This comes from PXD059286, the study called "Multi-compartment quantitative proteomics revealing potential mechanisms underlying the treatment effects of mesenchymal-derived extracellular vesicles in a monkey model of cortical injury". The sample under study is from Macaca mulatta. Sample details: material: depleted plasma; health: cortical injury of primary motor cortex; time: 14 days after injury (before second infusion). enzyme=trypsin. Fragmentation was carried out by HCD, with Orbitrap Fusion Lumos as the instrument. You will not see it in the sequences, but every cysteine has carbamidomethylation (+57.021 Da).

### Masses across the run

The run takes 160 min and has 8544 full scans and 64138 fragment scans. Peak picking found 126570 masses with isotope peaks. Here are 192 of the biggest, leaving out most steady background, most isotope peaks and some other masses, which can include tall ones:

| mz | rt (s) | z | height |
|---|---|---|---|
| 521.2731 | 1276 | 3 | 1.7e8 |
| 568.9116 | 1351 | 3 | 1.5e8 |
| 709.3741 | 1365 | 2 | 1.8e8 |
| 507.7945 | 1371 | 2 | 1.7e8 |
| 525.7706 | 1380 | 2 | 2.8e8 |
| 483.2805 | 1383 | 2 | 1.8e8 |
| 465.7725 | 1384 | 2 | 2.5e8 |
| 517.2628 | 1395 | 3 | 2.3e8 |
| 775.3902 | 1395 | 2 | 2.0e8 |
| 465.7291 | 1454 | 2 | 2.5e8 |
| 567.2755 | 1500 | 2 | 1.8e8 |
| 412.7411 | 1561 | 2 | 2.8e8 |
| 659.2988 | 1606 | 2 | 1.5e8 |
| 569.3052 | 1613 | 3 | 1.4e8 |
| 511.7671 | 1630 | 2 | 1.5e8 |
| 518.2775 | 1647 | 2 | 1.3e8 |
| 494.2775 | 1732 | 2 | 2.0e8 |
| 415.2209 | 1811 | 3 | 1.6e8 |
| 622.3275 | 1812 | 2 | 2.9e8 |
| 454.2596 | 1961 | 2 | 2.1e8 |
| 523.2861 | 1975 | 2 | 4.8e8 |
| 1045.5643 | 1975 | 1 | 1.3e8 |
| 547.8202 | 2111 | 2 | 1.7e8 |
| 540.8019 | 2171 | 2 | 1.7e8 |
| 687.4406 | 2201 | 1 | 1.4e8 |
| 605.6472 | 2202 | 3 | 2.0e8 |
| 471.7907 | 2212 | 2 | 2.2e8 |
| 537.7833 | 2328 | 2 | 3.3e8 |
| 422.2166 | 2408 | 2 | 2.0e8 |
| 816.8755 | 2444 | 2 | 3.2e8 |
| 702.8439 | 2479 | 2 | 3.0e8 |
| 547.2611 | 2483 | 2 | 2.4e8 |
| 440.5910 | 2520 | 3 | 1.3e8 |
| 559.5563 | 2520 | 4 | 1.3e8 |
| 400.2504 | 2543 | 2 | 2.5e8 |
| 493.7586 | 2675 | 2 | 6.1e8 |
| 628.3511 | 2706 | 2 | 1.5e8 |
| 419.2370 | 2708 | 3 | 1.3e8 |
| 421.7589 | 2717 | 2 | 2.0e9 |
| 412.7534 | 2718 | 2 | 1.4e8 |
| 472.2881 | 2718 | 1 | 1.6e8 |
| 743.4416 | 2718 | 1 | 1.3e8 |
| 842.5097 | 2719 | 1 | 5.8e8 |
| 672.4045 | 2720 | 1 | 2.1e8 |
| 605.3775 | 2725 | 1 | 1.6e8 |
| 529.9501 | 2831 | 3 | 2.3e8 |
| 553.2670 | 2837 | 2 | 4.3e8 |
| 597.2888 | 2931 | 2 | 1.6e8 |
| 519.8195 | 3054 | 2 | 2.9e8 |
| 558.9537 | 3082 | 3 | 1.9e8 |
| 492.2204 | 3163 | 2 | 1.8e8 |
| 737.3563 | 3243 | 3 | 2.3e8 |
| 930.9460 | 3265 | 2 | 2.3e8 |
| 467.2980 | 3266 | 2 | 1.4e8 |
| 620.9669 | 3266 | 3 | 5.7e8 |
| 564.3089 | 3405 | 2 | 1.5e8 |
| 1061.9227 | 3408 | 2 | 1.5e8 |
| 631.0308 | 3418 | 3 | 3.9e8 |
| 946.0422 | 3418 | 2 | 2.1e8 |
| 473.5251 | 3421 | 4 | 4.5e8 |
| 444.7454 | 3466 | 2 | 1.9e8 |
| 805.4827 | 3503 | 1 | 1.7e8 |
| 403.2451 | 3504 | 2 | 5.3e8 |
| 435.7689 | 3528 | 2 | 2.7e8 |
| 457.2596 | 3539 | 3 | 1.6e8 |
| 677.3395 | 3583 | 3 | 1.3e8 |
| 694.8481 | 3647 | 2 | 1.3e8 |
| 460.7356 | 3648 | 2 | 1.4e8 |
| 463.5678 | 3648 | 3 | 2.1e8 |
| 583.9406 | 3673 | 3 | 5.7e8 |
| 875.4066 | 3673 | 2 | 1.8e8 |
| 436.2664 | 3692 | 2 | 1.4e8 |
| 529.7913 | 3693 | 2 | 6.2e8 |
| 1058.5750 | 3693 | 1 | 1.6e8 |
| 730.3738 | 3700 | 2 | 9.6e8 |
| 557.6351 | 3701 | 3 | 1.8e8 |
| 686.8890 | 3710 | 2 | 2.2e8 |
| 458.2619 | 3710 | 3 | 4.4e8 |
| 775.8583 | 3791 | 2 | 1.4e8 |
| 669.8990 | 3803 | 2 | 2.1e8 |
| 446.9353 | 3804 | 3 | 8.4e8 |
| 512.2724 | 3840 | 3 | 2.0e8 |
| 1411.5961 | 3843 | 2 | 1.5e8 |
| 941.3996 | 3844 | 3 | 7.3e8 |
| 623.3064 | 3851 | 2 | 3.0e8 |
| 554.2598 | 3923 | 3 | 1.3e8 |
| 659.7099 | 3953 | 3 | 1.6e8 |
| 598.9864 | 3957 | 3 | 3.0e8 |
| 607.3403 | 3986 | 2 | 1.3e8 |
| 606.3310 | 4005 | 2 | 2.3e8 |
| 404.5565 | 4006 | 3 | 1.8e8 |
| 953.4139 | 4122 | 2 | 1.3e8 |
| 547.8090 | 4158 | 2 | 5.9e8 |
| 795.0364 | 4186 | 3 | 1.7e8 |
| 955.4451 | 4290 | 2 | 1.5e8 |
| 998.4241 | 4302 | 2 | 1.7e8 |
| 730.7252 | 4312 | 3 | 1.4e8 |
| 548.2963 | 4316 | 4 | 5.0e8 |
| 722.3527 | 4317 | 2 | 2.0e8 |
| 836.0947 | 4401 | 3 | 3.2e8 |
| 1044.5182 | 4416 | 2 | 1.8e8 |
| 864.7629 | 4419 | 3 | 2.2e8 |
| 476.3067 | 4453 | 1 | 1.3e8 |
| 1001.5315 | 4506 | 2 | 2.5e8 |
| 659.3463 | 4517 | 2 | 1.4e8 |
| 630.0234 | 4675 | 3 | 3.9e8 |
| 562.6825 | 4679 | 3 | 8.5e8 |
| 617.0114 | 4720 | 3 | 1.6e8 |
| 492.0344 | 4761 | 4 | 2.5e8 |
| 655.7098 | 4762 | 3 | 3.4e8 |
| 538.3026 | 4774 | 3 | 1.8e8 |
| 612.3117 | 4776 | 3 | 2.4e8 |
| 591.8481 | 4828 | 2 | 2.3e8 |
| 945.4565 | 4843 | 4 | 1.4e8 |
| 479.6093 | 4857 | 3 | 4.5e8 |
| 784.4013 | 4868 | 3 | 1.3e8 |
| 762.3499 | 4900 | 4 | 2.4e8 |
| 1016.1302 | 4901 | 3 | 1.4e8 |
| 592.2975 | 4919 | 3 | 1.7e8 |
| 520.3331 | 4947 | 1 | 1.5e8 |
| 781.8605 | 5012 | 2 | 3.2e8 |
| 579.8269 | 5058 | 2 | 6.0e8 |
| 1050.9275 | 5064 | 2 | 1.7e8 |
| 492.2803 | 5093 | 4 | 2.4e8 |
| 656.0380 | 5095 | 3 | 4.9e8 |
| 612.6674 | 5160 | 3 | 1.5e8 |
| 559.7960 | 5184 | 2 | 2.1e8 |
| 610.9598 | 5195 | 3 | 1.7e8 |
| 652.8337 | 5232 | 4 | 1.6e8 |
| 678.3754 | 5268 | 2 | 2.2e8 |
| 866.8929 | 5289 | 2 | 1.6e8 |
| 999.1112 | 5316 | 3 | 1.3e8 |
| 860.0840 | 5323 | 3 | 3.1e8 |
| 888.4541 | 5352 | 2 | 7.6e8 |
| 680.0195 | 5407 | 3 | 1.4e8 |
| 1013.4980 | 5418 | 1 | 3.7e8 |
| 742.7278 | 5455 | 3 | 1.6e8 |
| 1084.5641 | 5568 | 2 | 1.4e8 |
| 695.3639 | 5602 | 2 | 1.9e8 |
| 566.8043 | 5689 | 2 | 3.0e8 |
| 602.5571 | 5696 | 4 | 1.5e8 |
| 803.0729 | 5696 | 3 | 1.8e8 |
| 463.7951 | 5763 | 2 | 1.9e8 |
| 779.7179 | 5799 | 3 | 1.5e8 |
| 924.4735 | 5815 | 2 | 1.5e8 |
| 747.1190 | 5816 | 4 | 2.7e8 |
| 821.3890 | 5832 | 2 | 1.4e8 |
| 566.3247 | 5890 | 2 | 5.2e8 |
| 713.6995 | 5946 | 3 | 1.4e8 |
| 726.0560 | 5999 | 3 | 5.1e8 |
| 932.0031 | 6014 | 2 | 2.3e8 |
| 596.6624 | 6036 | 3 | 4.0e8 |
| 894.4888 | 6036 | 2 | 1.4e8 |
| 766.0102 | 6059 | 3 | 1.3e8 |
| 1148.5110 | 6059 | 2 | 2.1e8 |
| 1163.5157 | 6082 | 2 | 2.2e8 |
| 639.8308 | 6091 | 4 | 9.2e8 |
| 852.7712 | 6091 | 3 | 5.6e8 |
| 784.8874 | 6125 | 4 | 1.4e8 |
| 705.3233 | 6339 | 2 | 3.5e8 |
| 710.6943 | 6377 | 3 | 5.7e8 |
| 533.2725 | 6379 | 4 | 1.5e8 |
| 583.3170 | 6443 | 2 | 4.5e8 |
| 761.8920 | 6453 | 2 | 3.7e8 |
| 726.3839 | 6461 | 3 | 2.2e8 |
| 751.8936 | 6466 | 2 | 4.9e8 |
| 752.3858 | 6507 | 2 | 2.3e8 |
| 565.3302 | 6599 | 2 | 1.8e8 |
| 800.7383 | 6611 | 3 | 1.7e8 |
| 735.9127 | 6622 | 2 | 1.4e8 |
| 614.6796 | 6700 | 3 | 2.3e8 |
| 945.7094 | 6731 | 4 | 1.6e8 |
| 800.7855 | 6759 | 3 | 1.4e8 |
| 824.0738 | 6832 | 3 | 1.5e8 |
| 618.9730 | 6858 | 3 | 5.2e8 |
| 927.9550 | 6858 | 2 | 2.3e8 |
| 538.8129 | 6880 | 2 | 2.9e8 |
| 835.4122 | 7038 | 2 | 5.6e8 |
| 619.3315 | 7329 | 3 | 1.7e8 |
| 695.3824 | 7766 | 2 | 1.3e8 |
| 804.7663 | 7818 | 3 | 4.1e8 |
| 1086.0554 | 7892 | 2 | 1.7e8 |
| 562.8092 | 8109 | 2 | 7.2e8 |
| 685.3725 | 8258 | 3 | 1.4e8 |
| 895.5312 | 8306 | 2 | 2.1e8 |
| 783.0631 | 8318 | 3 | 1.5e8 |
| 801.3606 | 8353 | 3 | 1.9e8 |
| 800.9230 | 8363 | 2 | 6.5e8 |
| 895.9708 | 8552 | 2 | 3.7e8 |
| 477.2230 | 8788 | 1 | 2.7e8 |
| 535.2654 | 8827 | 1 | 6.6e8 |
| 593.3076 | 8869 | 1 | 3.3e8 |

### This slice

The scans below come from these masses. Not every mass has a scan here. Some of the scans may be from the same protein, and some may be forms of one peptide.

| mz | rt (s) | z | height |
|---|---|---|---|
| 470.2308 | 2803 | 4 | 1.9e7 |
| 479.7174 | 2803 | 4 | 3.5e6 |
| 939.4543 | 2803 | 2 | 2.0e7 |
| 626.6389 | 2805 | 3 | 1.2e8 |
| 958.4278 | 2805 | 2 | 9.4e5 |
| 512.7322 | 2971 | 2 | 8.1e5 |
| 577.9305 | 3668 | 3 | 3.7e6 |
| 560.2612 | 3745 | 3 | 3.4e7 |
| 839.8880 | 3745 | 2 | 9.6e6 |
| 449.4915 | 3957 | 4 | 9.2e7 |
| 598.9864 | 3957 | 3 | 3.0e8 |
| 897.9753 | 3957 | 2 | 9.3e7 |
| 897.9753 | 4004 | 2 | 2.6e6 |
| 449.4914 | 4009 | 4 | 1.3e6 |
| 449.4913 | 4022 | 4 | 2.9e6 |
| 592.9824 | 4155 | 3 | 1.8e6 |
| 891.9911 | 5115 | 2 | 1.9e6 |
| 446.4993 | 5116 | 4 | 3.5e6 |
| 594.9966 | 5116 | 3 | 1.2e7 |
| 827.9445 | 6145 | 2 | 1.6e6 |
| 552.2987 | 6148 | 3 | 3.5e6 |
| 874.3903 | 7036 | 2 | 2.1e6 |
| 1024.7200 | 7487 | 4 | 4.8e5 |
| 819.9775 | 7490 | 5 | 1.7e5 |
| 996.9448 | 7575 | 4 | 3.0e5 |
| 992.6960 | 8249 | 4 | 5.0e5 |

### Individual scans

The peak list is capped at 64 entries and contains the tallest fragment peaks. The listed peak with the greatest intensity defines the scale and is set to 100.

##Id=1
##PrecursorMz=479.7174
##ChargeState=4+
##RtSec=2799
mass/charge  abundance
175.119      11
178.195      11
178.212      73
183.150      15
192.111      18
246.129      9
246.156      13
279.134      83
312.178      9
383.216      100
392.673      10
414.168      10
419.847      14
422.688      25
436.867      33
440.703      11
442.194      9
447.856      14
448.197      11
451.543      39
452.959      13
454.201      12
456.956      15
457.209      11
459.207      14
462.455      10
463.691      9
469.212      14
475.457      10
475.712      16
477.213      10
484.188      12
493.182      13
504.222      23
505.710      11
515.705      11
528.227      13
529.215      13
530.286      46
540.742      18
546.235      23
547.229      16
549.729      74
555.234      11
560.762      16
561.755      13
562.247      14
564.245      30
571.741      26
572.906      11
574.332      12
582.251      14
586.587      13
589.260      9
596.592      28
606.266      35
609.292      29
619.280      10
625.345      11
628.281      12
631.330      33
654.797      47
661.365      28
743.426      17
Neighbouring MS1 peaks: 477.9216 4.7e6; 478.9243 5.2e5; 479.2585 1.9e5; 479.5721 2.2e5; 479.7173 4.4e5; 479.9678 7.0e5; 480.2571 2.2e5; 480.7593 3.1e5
Putative peptide: KCSTSPLLEACTFHRA, carrying a calcium ion in place of two protons (+37.947 Da) at an undetermined site (fairly confident)
Identified fragments:
192.111 y3^2
246.156 y2
383.216 y3
451.543 y11^3
459.207 b4-H2O
475.457 precursor-NH3^4
475.712 precursor-NH3^4 13C
477.213 b4
530.286 y4
546.235 b5-H2O
564.245 b5
571.741 y9^2
596.592 y15^3
619.280 y10-H2O^2
628.281 y10^2
631.330 y5

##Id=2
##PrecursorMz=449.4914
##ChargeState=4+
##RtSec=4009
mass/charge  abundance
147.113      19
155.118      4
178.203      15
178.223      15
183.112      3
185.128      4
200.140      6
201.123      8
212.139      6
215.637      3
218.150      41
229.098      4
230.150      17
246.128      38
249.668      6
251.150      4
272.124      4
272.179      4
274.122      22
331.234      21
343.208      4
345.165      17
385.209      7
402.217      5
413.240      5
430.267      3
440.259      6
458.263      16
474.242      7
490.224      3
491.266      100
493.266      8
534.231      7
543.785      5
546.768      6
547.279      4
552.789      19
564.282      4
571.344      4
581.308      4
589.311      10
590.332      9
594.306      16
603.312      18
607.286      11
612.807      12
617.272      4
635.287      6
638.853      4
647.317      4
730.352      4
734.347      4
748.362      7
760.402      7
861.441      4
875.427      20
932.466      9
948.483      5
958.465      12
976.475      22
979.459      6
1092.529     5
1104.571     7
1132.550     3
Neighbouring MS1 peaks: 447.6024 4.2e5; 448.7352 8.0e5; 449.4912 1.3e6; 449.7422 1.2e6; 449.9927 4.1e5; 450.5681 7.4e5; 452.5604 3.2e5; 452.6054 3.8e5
Putative peptide: TKDLLFRDDTVCLAK (confident)
Identified fragments:
147.113 y1
185.128 internal LA
200.140 y2-H2O
201.123 y2-NH3
212.139 b2-H2O
218.150 y2
230.150 b2
246.128 internal CL-CO
274.122 internal CL
331.234 y3
430.267 a4
458.263 b4
474.242 y4-NH3
491.266 y4
534.231 internal FRDD
543.785 b9-H2O^2
552.789 b9^2
571.344 b5
590.332 y5
594.306 b10-H2O^2
603.312 b10^2
612.807 y10^2
1104.571 b9

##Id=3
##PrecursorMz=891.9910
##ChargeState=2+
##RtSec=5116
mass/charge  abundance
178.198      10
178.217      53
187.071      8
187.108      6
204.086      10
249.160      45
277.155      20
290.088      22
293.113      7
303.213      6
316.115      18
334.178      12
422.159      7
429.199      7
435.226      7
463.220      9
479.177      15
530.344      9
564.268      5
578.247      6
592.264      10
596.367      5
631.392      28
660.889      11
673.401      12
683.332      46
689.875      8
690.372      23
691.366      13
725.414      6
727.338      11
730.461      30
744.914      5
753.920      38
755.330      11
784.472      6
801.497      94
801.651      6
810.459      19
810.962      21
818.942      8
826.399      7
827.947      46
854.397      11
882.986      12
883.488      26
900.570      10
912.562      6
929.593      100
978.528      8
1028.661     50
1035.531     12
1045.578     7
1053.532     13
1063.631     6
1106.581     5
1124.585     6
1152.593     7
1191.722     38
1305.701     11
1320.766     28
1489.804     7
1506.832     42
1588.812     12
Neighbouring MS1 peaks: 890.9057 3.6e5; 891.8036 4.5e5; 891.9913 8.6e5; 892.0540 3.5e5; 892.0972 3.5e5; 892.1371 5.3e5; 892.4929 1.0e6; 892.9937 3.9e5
Putative peptide: YLGEEYVKAVTNLRK (confident)
Identified fragments:
187.071 internal GE
249.160 a2
277.155 b2
293.113 internal EY
303.213 y2
316.115 internal GEE
334.178 b3
422.159 internal EEY
429.199 internal LGEE
435.226 a4
463.220 b4
479.177 internal GEEY
530.344 y4
564.268 a5
592.264 b5
596.367 y10^2
631.392 y5
660.889 y11^2
725.414 y12^2
727.338 a6
730.461 y6
744.914 y13-H2O^2
753.920 y13^2
755.330 b6
784.472 y7-NH3
801.497 y7
810.459 y14^2
810.962 y14^2 13C
818.942 b14^2
826.399 a7
854.397 b7
882.986 precursor-H2O^2
883.488 precursor-NH3^2
912.562 y8-NH3
929.593 y8
1028.661 y9
1053.532 b9
1152.593 b10
1191.722 y10
1320.766 y11
1489.804 y13-NH3
1506.832 y13

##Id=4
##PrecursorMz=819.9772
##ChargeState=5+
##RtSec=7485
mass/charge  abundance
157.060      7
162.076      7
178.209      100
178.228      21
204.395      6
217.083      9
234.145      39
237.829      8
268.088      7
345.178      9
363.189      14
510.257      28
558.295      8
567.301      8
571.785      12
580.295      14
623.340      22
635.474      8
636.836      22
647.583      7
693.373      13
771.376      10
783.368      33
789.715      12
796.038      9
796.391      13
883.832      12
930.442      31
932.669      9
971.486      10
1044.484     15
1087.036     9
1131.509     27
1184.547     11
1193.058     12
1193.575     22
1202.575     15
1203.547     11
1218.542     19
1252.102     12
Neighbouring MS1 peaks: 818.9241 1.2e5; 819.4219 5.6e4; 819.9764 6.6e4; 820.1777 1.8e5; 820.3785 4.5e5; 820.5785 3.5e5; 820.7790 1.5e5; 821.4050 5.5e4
Putative peptide: KDKADCVQTLLLDQQHMFGSSVTDCSSNFCLFESK (fairly confident)
Identified fragments:
217.083 internal TD
234.145 y2
345.178 y3-H2O
363.189 y3
510.257 y4
558.295 b5
571.785 b10-NH3^2
580.295 b10^2
623.340 y5
636.836 b11^2
693.373 b12^2
783.368 y6
930.442 y7
1044.484 y8
1131.509 y9
1193.058 b21-H2O^2
1193.575 b21-NH3^2
1218.542 y10

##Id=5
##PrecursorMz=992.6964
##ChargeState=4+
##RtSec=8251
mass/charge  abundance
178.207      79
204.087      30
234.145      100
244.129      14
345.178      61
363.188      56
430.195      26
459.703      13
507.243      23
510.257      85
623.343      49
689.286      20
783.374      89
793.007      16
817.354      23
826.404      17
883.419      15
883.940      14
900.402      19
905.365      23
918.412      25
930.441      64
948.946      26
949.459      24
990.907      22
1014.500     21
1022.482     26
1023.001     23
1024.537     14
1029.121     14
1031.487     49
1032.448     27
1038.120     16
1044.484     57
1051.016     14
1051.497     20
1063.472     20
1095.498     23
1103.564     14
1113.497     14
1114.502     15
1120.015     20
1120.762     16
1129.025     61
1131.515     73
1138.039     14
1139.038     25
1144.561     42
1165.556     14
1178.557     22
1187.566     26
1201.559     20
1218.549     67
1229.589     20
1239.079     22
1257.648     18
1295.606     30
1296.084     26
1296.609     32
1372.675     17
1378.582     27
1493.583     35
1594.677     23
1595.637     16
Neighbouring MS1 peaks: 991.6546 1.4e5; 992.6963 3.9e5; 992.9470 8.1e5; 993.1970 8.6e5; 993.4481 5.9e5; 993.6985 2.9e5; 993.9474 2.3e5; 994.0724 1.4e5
Relative to scan 4, this peptide measures about 128.09 Da lighter. The peaks in common include scan 4's y3, y4, y5, y6, y7, y8, y9 and y10. Moved by the same mass: scan 4's b5 to 430.195 (b4 here).
Putative peptide: DKADCVQTLLLDQQHMFGSSVTDCSSNFCLFESK (confident)
Identified fragments:
234.145 y2
244.129 b2
345.178 y3-H2O
363.188 y3
430.195 b4
459.703 b8^2
507.243 b9-H2O^2
510.257 y4
623.343 y5
689.286 b6
783.374 y6
817.354 b7
883.419 b15^2
900.402 b8-H2O
918.412 b8
930.441 y7
948.946 b16^2
1022.482 b17^2
1031.487 b9
1044.484 y8
1051.016 b18^2
1113.497 y9-H2O
1114.502 y9-NH3
1129.025 b20-H2O^2
1131.515 y9
1138.039 b20^2
1144.561 b10
1178.557 b21-H2O^2
1187.566 b21^2
1218.549 y10
1229.589 b22-NH3^2
1257.648 b11
1295.606 b23^2
1372.675 b12
1378.582 y11
1493.583 y12
1594.677 y13

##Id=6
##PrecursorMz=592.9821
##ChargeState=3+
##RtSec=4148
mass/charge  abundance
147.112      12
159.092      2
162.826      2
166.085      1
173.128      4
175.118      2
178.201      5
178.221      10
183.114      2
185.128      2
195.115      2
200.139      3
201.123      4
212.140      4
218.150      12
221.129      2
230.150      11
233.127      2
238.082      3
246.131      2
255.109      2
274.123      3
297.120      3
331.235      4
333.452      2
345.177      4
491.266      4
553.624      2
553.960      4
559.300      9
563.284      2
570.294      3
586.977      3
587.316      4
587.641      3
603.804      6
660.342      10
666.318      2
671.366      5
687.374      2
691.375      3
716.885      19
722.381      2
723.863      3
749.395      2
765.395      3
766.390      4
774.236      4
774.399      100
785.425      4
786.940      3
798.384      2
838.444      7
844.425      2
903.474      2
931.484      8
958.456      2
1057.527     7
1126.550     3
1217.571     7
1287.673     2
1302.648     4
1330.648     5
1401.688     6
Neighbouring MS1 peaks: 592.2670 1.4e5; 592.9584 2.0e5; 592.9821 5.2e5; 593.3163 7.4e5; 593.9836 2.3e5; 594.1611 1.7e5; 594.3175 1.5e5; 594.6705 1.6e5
Putative peptide: TKDLLFRD(-18.01)DTVCLAK (tentative); TKDLLFRDD(-18.01)TVCLAK (tentative)
The peaks do not settle the modification site.
Identified fragments (first sequence):
147.112 y1
185.128 internal LA
200.139 y2-H2O
201.123 y2-NH3
212.140 b2-H2O
218.150 y2
230.150 b2
274.123 internal CL
331.235 y3
345.177 b3
491.266 y4
559.300 y14^3
586.977 precursor-H2O^3
587.316 precursor-H2O^3 13C
603.804 y10^2
660.342 y11^2
691.375 y6
716.885 y12^2
723.863 b12^2
765.395 y13-H2O^2
774.399 y13^2
838.444 y14^2
1302.648 y11-NH3

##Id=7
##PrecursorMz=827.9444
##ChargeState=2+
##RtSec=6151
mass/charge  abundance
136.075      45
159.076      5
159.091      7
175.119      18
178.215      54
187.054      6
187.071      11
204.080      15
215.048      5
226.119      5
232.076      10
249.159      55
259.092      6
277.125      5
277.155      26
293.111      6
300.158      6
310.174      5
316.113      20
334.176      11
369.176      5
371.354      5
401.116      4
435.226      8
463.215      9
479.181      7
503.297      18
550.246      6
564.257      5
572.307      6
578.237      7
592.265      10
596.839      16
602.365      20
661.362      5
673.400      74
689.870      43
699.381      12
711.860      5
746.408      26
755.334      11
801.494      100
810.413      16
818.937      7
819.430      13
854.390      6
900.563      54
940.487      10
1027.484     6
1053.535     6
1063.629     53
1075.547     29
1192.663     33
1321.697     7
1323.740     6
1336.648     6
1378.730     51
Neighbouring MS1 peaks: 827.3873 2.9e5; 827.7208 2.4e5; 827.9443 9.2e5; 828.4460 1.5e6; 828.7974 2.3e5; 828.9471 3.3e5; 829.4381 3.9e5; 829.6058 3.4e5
Compared with scan 3, this peptide measures about 128.09 Da lighter. Recurring here: that scan's b2, b3, b4, b5, b6, b7 and b9. Moved by the same mass: scan 3's y2 to 175.119 (y1 here), y5 to 503.297 (y4 here), y6 to 602.365 (y5 here), y7 to 673.400 (y6 here), y8 to 801.494 (y7 here).
Putative peptide: YLGEEYVKAVTNLR (confident)
Identified fragments:
136.075 Imm-Y
159.076 internal GE-CO
175.119 y1
187.071 internal GE
249.159 a2
259.092 internal EE
277.155 b2
293.111 internal EY
300.158 internal LGE
316.113 internal GEE
334.176 b3
435.226 a4
463.215 b4
503.297 y4
592.265 b5
596.839 y10^2
602.365 y5
661.362 y11^2
673.400 y6
689.870 y12^2
746.408 y13^2
755.334 b6
801.494 y7
818.937 precursor-H2O^2
819.430 precursor-NH3^2
854.390 b7
900.563 y8
1053.535 b9
1063.629 y9
1192.663 y10
1321.697 y11
1378.730 y12

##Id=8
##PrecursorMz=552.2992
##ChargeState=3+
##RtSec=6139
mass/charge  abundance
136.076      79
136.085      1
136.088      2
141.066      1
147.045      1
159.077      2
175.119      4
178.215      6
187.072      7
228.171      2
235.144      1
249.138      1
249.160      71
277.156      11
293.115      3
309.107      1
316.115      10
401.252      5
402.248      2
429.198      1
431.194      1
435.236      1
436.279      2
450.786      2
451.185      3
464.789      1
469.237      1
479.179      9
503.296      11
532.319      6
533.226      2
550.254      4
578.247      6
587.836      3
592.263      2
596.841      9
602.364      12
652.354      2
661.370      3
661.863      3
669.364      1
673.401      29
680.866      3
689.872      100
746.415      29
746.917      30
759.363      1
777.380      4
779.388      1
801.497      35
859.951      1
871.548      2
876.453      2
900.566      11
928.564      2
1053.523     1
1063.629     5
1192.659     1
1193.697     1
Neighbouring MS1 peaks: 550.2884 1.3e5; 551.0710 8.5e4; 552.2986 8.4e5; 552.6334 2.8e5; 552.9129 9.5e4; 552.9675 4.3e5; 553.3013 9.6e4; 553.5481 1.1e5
Same neutral mass as scan 7, in a different charge state and at about the same time. The peaks in common include scan 7's y5, y6, y7, y8, y9, y10^2, y12^2 and y13^2.
Putative peptide: YLGEEYVKAVTNLR (confident)
Identified fragments:
136.076 Imm-Y
159.077 internal GE-CO
175.119 y1
187.072 internal GE
228.171 internal VK
249.160 a2
277.156 b2
293.115 internal EY
316.115 internal GEE
401.252 y7^2
402.248 y3
429.198 internal LGEE
450.786 y8^2
479.179 internal GEEY
503.296 y4
532.319 y9^2
587.836 y10-H2O^2
592.263 b5
596.841 y10^2
602.364 y5
652.354 y11-H2O^2
673.401 y6
680.866 y12-H2O^2
689.872 y12^2
746.415 y13^2
746.917 y13^2 13C
801.497 y7
900.566 y8
1053.523 b9
1063.629 y9

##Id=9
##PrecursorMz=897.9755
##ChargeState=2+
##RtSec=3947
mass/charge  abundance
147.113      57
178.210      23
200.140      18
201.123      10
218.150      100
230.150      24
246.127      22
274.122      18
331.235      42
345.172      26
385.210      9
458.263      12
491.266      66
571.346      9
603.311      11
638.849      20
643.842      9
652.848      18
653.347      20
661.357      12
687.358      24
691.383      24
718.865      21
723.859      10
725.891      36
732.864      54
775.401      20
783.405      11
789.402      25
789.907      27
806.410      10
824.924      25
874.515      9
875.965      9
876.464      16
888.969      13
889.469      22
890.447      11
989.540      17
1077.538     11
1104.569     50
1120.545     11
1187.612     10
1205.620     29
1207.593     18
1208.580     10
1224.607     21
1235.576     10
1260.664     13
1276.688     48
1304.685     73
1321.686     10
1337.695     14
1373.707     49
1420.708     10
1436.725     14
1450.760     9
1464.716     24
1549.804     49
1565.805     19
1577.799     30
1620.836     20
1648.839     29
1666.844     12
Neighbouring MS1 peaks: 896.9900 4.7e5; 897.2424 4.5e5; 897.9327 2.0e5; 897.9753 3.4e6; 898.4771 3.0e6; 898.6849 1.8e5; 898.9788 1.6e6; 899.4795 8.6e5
Same neutral mass as scan 2, in a different charge state. Shared peaks include scan 2's b4, b5, b9, b10^2, y1, y2, y3 and y4.
Putative peptide: TKDLLFRDDTVCLAK (confident)
Identified fragments:
147.113 y1
200.140 y2-H2O
201.123 y2-NH3
218.150 y2
230.150 b2
246.127 internal CL-CO
274.122 internal CL
331.235 y3
458.263 b4
491.266 y4
571.346 b5
603.311 b10^2
643.842 b11-H2O^2
652.848 b11^2
653.347 b11^2 13C
691.383 y6
723.859 b12-H2O^2
725.891 y12^2
732.864 b12^2
783.405 y13^2
789.402 b13^2
789.907 b13^2 13C
806.410 y7
824.924 b14^2
874.515 b7
888.969 precursor-H2O^2
889.469 precursor-NH3^2
989.540 b8
1077.538 y9
1104.569 b9
1187.612 b10-H2O
1205.620 b10
1224.607 y10
1276.688 a11
1304.685 b11
1337.695 y11
1436.725 a12
1464.716 b12
1549.804 a13
1565.805 y13
1577.799 b13
1620.836 a14
1648.839 b14

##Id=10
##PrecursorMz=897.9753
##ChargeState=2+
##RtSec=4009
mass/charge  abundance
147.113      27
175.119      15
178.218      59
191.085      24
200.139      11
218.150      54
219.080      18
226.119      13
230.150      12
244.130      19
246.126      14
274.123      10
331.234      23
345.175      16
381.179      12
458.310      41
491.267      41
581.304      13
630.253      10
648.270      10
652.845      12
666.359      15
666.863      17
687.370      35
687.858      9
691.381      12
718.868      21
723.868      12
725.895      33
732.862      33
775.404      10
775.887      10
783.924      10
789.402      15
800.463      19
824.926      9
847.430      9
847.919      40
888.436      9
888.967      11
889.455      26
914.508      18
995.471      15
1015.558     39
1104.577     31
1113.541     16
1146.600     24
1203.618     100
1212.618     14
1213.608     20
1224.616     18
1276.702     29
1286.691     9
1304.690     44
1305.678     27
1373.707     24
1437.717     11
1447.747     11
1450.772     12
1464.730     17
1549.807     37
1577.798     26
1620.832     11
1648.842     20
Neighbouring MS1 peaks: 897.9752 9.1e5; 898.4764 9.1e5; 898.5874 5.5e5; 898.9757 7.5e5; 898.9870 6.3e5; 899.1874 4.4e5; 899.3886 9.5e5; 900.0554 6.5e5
Same precursor as scan 9. Shared peaks include scan 9's b14^2, y1, y2, y3, y4, y6, y10 and y12^2.
Putative peptide: TKDLLFRDDTVCLAK (confident)
Identified fragments:
147.113 y1
200.139 y2-H2O
218.150 y2
230.150 b2
331.234 y3
345.175 b3
491.267 y4
652.845 b11^2
691.381 y6
723.868 b12-H2O^2
725.895 y12^2
732.862 b12^2
789.402 b13^2
824.926 b14^2
888.967 precursor-H2O^2
889.455 precursor-NH3^2
1104.577 b9
1224.616 y10
1286.691 b11-H2O
1304.690 b11
1450.772 y12
1464.730 b12
1549.807 a13
1577.798 b13
1648.842 b14
Probable co-eluting peptide: SMEDKGMTNINDGLLR/2 at m/z 897.43, with y1 175.119, b2 219.080, y4 458.310, b6 648.270, y7 800.463, y8 914.508, y9 1015.558, y10 1146.600, y11 1203.618

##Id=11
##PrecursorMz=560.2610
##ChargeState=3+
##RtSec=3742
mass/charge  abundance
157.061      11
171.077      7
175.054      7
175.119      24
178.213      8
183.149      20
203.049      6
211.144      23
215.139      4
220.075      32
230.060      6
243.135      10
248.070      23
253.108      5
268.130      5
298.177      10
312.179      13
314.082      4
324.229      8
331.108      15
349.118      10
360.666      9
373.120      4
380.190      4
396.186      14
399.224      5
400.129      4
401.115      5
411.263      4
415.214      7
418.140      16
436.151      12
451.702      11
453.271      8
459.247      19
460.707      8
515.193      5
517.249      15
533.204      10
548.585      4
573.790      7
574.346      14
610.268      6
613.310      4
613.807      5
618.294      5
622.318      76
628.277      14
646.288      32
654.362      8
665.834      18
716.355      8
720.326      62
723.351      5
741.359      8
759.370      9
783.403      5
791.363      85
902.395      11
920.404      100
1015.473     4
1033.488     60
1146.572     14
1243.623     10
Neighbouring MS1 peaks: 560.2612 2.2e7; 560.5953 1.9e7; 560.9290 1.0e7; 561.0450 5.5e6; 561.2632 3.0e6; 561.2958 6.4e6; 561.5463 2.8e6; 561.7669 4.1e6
Putative peptide: CSTSPLLEACTFHR (confident)
Identified fragments:
175.119 y1
183.149 internal PL-CO
211.144 internal PL
215.139 internal LE-CO
220.075 a2
230.060 b2-H2O
243.135 internal LE
248.070 b2
298.177 internal SPL
312.179 y2
324.229 internal PLL
331.108 b3-H2O
349.118 b3
360.666 y5^2
396.186 y6^2
399.224 internal TSPL
411.263 internal SPLL
418.140 b4-H2O
436.151 b4
451.702 y7-H2O^2
453.271 internal PLLE
459.247 y3
460.707 y7^2
515.193 b5-H2O
517.249 y8^2
533.204 b5
573.790 y9^2
613.310 y10-H2O^2
613.807 y10-NH3^2
618.294 a6
622.318 y10^2
628.277 b6-H2O
646.288 b6
665.834 y11^2
716.355 y12^2
720.326 y5
741.359 b7-H2O
759.370 b7
791.363 y6
902.395 y7-H2O
920.404 y7
1015.473 y8-H2O
1033.488 y8
1146.572 y9
1243.623 y10

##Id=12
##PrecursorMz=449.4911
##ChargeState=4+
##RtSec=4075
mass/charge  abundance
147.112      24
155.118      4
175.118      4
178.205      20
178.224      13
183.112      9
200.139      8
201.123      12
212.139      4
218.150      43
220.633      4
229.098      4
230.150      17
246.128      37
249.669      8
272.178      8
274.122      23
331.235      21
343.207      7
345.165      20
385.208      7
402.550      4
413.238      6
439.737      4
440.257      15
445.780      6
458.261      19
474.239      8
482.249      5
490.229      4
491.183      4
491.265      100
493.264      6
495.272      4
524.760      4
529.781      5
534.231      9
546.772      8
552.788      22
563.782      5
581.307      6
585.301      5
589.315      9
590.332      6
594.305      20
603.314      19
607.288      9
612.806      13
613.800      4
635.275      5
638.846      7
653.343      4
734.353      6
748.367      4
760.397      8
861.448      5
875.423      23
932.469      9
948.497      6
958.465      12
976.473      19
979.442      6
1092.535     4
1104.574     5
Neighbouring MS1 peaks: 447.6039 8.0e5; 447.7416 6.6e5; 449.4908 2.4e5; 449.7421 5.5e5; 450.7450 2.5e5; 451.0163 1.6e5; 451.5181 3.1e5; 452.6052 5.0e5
Same neutral mass as scan 10, at another charge. The peaks in common include scan 10's b2, b9, y1, y2, y3 and y4.
Putative peptide: TKDLLFRDDTVCLAK (confident)
Identified fragments:
147.112 y1
200.139 y2-H2O
201.123 y2-NH3
212.139 b2-H2O
218.150 y2
230.150 b2
246.128 internal CL-CO
274.122 internal CL
331.235 y3
402.550 b10^3
440.257 b4-H2O
458.261 b4
474.239 y4-NH3
491.265 y4
495.272 b8^2
534.231 internal FRDD
552.788 b9^2
590.332 y5
594.305 b10-H2O^2
603.314 b10^2
612.806 y10^2
1104.574 b9

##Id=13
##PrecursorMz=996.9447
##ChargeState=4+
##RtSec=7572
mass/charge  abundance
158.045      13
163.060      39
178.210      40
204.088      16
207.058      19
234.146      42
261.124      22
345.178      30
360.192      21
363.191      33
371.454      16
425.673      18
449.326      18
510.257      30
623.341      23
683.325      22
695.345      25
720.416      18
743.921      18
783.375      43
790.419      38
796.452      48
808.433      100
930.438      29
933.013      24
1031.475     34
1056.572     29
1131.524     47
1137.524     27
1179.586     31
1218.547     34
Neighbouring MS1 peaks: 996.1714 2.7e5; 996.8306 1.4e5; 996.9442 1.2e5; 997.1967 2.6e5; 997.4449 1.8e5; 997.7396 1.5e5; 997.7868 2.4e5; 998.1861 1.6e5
Putative peptide: DKADCVQTLLLDQQHM(+15.99)FGSSVTDCSSNFCLFESK with an M+1 precursor (fairly confident)
Identified fragments:
234.146 y2
345.178 y3-H2O
363.191 y3
510.257 y4
623.341 y5
783.375 y6
930.438 y7
1031.475 b9
1131.524 y9
1137.524 b20-NH3^2
1218.547 y10

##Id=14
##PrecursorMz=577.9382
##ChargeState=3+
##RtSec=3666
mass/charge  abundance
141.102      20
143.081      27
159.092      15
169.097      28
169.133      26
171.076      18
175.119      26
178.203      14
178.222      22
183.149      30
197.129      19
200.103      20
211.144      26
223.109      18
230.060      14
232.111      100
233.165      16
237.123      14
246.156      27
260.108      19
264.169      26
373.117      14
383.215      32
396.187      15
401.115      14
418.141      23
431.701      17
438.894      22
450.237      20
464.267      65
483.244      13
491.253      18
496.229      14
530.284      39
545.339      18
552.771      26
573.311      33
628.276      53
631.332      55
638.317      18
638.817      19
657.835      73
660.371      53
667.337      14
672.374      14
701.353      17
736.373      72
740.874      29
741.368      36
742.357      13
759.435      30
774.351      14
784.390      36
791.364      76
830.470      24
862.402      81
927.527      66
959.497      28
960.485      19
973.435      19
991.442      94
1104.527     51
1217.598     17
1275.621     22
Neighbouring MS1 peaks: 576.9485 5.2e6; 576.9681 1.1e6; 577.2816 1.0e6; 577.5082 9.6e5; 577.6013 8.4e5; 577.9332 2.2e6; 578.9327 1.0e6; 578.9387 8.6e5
Relative to scan 1, this peptide measures about 184.05 Da lighter. Recurring here: that scan's y2, y3, y4 and y5.
Putative peptide: CS(-18.01)TSPLLEACTFHRA (tentative); CST(-18.01)SPLLEACTFHRA (doubtful)
The peaks do not settle the modification site.
Identified fragments (first sequence):
143.081 internal S(-18.01)T-CO
171.076 internal S(-18.01)T
183.149 internal PL-CO
211.144 internal PL
230.060 b2
246.156 y2
383.215 y3
396.187 y6^2
418.141 b4
431.701 y7^2
496.229 y8^2
530.284 y4
552.771 y9^2
628.276 b6
631.332 y5
657.835 y11^2
701.353 y12^2
741.368 b7
791.364 y6
862.402 y7
973.435 y8-H2O
991.442 y8
1104.527 y9

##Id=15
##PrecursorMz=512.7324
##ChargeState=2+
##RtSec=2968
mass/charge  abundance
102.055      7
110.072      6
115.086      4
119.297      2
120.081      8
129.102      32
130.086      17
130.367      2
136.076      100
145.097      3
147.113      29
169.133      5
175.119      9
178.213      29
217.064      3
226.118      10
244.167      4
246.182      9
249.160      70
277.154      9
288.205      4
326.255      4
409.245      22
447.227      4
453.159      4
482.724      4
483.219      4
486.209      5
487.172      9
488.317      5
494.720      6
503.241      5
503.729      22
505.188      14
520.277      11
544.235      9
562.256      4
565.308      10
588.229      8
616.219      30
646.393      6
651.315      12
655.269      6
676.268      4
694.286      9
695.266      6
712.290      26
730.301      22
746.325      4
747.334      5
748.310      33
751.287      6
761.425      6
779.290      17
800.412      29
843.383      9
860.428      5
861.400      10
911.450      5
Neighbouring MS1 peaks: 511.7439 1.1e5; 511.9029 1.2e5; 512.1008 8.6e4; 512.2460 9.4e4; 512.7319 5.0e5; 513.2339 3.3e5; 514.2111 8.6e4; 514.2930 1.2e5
Relative to scan 3, the neutral mass is about 758.52 Da lighter. The peaks in common include scan 3's b2. Shifted by that mass: that scan's y11 to 562.256 (y4 here), y13 to 748.310 (y6 here).
Putative peptide: YLGEEYVK, carrying an aluminium ion in place of three protons (+23.958 Da) at an undetermined site (fairly confident)
Identified fragments:
102.055 Imm-E
129.102 y1-H2O
130.086 y1-NH3
136.076 Imm-Y
147.113 y1
246.182 y2
249.160 a2
277.154 b2
409.245 y3
453.159 internal LGEE(+23.96)
503.729 precursor-H2O^2
544.235 y4-H2O
562.256 y4
588.229 a5
616.219 b5
730.301 y6-H2O
748.310 y6
751.287 a6
779.290 b6
843.383 y7-H2O
861.400 y7

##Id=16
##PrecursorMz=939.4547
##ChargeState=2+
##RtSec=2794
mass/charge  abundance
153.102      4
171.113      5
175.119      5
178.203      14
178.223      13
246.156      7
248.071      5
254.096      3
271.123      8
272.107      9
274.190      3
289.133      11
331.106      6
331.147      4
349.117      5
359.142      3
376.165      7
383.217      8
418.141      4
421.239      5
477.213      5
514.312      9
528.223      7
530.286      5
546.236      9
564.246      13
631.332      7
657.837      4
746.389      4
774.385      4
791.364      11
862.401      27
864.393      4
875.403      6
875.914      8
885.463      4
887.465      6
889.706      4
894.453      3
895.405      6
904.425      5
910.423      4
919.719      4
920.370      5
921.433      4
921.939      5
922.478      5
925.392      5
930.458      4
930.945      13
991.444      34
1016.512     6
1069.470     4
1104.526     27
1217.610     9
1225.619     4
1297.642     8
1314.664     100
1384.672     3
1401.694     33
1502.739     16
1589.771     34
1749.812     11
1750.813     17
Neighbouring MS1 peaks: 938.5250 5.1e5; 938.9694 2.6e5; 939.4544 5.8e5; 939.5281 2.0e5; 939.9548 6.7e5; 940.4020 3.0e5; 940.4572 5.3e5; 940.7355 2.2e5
Against scan 1, this peptide measures about 37.95 Da lighter. Recurring here: scan 1's b4, b5, y2, y3, y4 and y5.
Putative peptide: KCSTSPLLEACTFHRA (confident)
Identified fragments:
246.156 y2
248.071 internal CS
271.123 b2-H2O
272.107 b2-NH3
289.133 b2
331.106 internal CST-H2O
349.117 internal CST
359.142 b3-NH3
376.165 b3
383.217 y3
477.213 b4
530.286 y4
546.236 b5-H2O
564.246 b5
631.332 y5
657.837 y11^2
746.389 a7
774.385 b7
791.364 y6
862.401 y7
875.403 y15^2
887.465 b8
930.458 precursor-H2O^2
930.945 precursor-NH3^2
991.444 y8
1016.512 b9
1104.526 y9
1217.610 y10
1297.642 y11-NH3
1314.664 y11
1384.672 y12-NH3
1401.694 y12
1502.739 y13
1589.771 y14
1749.812 y15
1750.813 y15 13C

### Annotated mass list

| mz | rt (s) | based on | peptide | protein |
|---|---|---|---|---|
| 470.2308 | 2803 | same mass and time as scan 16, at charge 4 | KCSTSPLLEACTFHRA | Serotransferrin (A0A5K1UJL3) |
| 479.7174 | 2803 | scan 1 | KCSTSPLLEACTFHRA with a calcium ion in place of two protons (+37.947 Da); the site is not settled | Serotransferrin (A0A5K1UJL3) |
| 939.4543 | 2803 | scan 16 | KCSTSPLLEACTFHRA | Serotransferrin (A0A5K1UJL3) |
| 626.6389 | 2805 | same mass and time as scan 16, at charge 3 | KCSTSPLLEACTFHRA | Serotransferrin (A0A5K1UJL3) |
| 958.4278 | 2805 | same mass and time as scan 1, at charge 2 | KCSTSPLLEACTFHRA, carrying a calcium ion in place of two protons (+37.947 Da) at an undetermined site | Serotransferrin (A0A5K1UJL3) |
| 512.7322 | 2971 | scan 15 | YLGEEYVK, carrying an aluminium ion in place of three protons (+23.958 Da) at an undetermined site | Serotransferrin (A0A5K1UJL3) |
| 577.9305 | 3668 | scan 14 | CS(-18.01)TSPLLEACTFHRA (site uncertain) | Serotransferrin (A0A5K1UJL3) |
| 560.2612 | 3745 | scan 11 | CSTSPLLEACTFHR | Serotransferrin (A0A5K1UJL3) |
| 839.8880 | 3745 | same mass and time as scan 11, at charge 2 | CSTSPLLEACTFHR | Serotransferrin (A0A5K1UJL3) |
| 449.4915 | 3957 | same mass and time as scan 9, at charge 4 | TKDLLFRDDTVCLAK | Serotransferrin (A0A5K1UJL3) |
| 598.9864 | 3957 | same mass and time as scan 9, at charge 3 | TKDLLFRDDTVCLAK | Serotransferrin (A0A5K1UJL3) |
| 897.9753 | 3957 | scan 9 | TKDLLFRDDTVCLAK | Serotransferrin (A0A5K1UJL3) |
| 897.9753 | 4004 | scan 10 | TKDLLFRDDTVCLAK | Serotransferrin (A0A5K1UJL3) |
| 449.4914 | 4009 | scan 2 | TKDLLFRDDTVCLAK | Serotransferrin (A0A5K1UJL3) |
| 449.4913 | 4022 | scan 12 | TKDLLFRDDTVCLAK | Serotransferrin (A0A5K1UJL3) |
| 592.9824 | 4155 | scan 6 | TKDLLFRD(-18.01)DTVCLAK (site uncertain) | Serotransferrin (A0A5K1UJL3) |
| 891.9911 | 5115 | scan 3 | YLGEEYVKAVTNLRK | Serotransferrin (A0A5K1UJL3) |
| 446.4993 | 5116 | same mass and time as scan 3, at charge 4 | YLGEEYVKAVTNLRK | Serotransferrin (A0A5K1UJL3) |
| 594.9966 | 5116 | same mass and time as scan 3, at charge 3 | YLGEEYVKAVTNLRK | Serotransferrin (A0A5K1UJL3) |
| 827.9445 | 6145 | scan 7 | YLGEEYVKAVTNLR | Serotransferrin (A0A5K1UJL3) |
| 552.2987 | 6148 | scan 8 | YLGEEYVKAVTNLR | Serotransferrin (A0A5K1UJL3) |
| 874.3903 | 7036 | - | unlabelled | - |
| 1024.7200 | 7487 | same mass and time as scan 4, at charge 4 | KDKADCVQTLLLDQQHMFGSSVTDCSSNFCLFESK | Serotransferrin (A0A5K1UJL3) |
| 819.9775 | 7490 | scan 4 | KDKADCVQTLLLDQQHMFGSSVTDCSSNFCLFESK | Serotransferrin (A0A5K1UJL3) |
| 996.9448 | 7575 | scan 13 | DKADCVQTLLLDQQHM(+15.99)FGSSVTDCSSNFCLFESK with an M+1 precursor | Serotransferrin (A0A5K1UJL3) |
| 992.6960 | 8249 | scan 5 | DKADCVQTLLLDQQHMFGSSVTDCSSNFCLFESK | Serotransferrin (A0A5K1UJL3) |

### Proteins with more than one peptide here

- Scans 1, 2, 3, 4, 5, 6, 7, 8, 9, 10, 11, 12, 13, 14, 15 and 16: 9 peptides of Serotransferrin (TF, A0A5K1UJL3). These scans cover residues 610-659 and 669-698 of its 698 residues.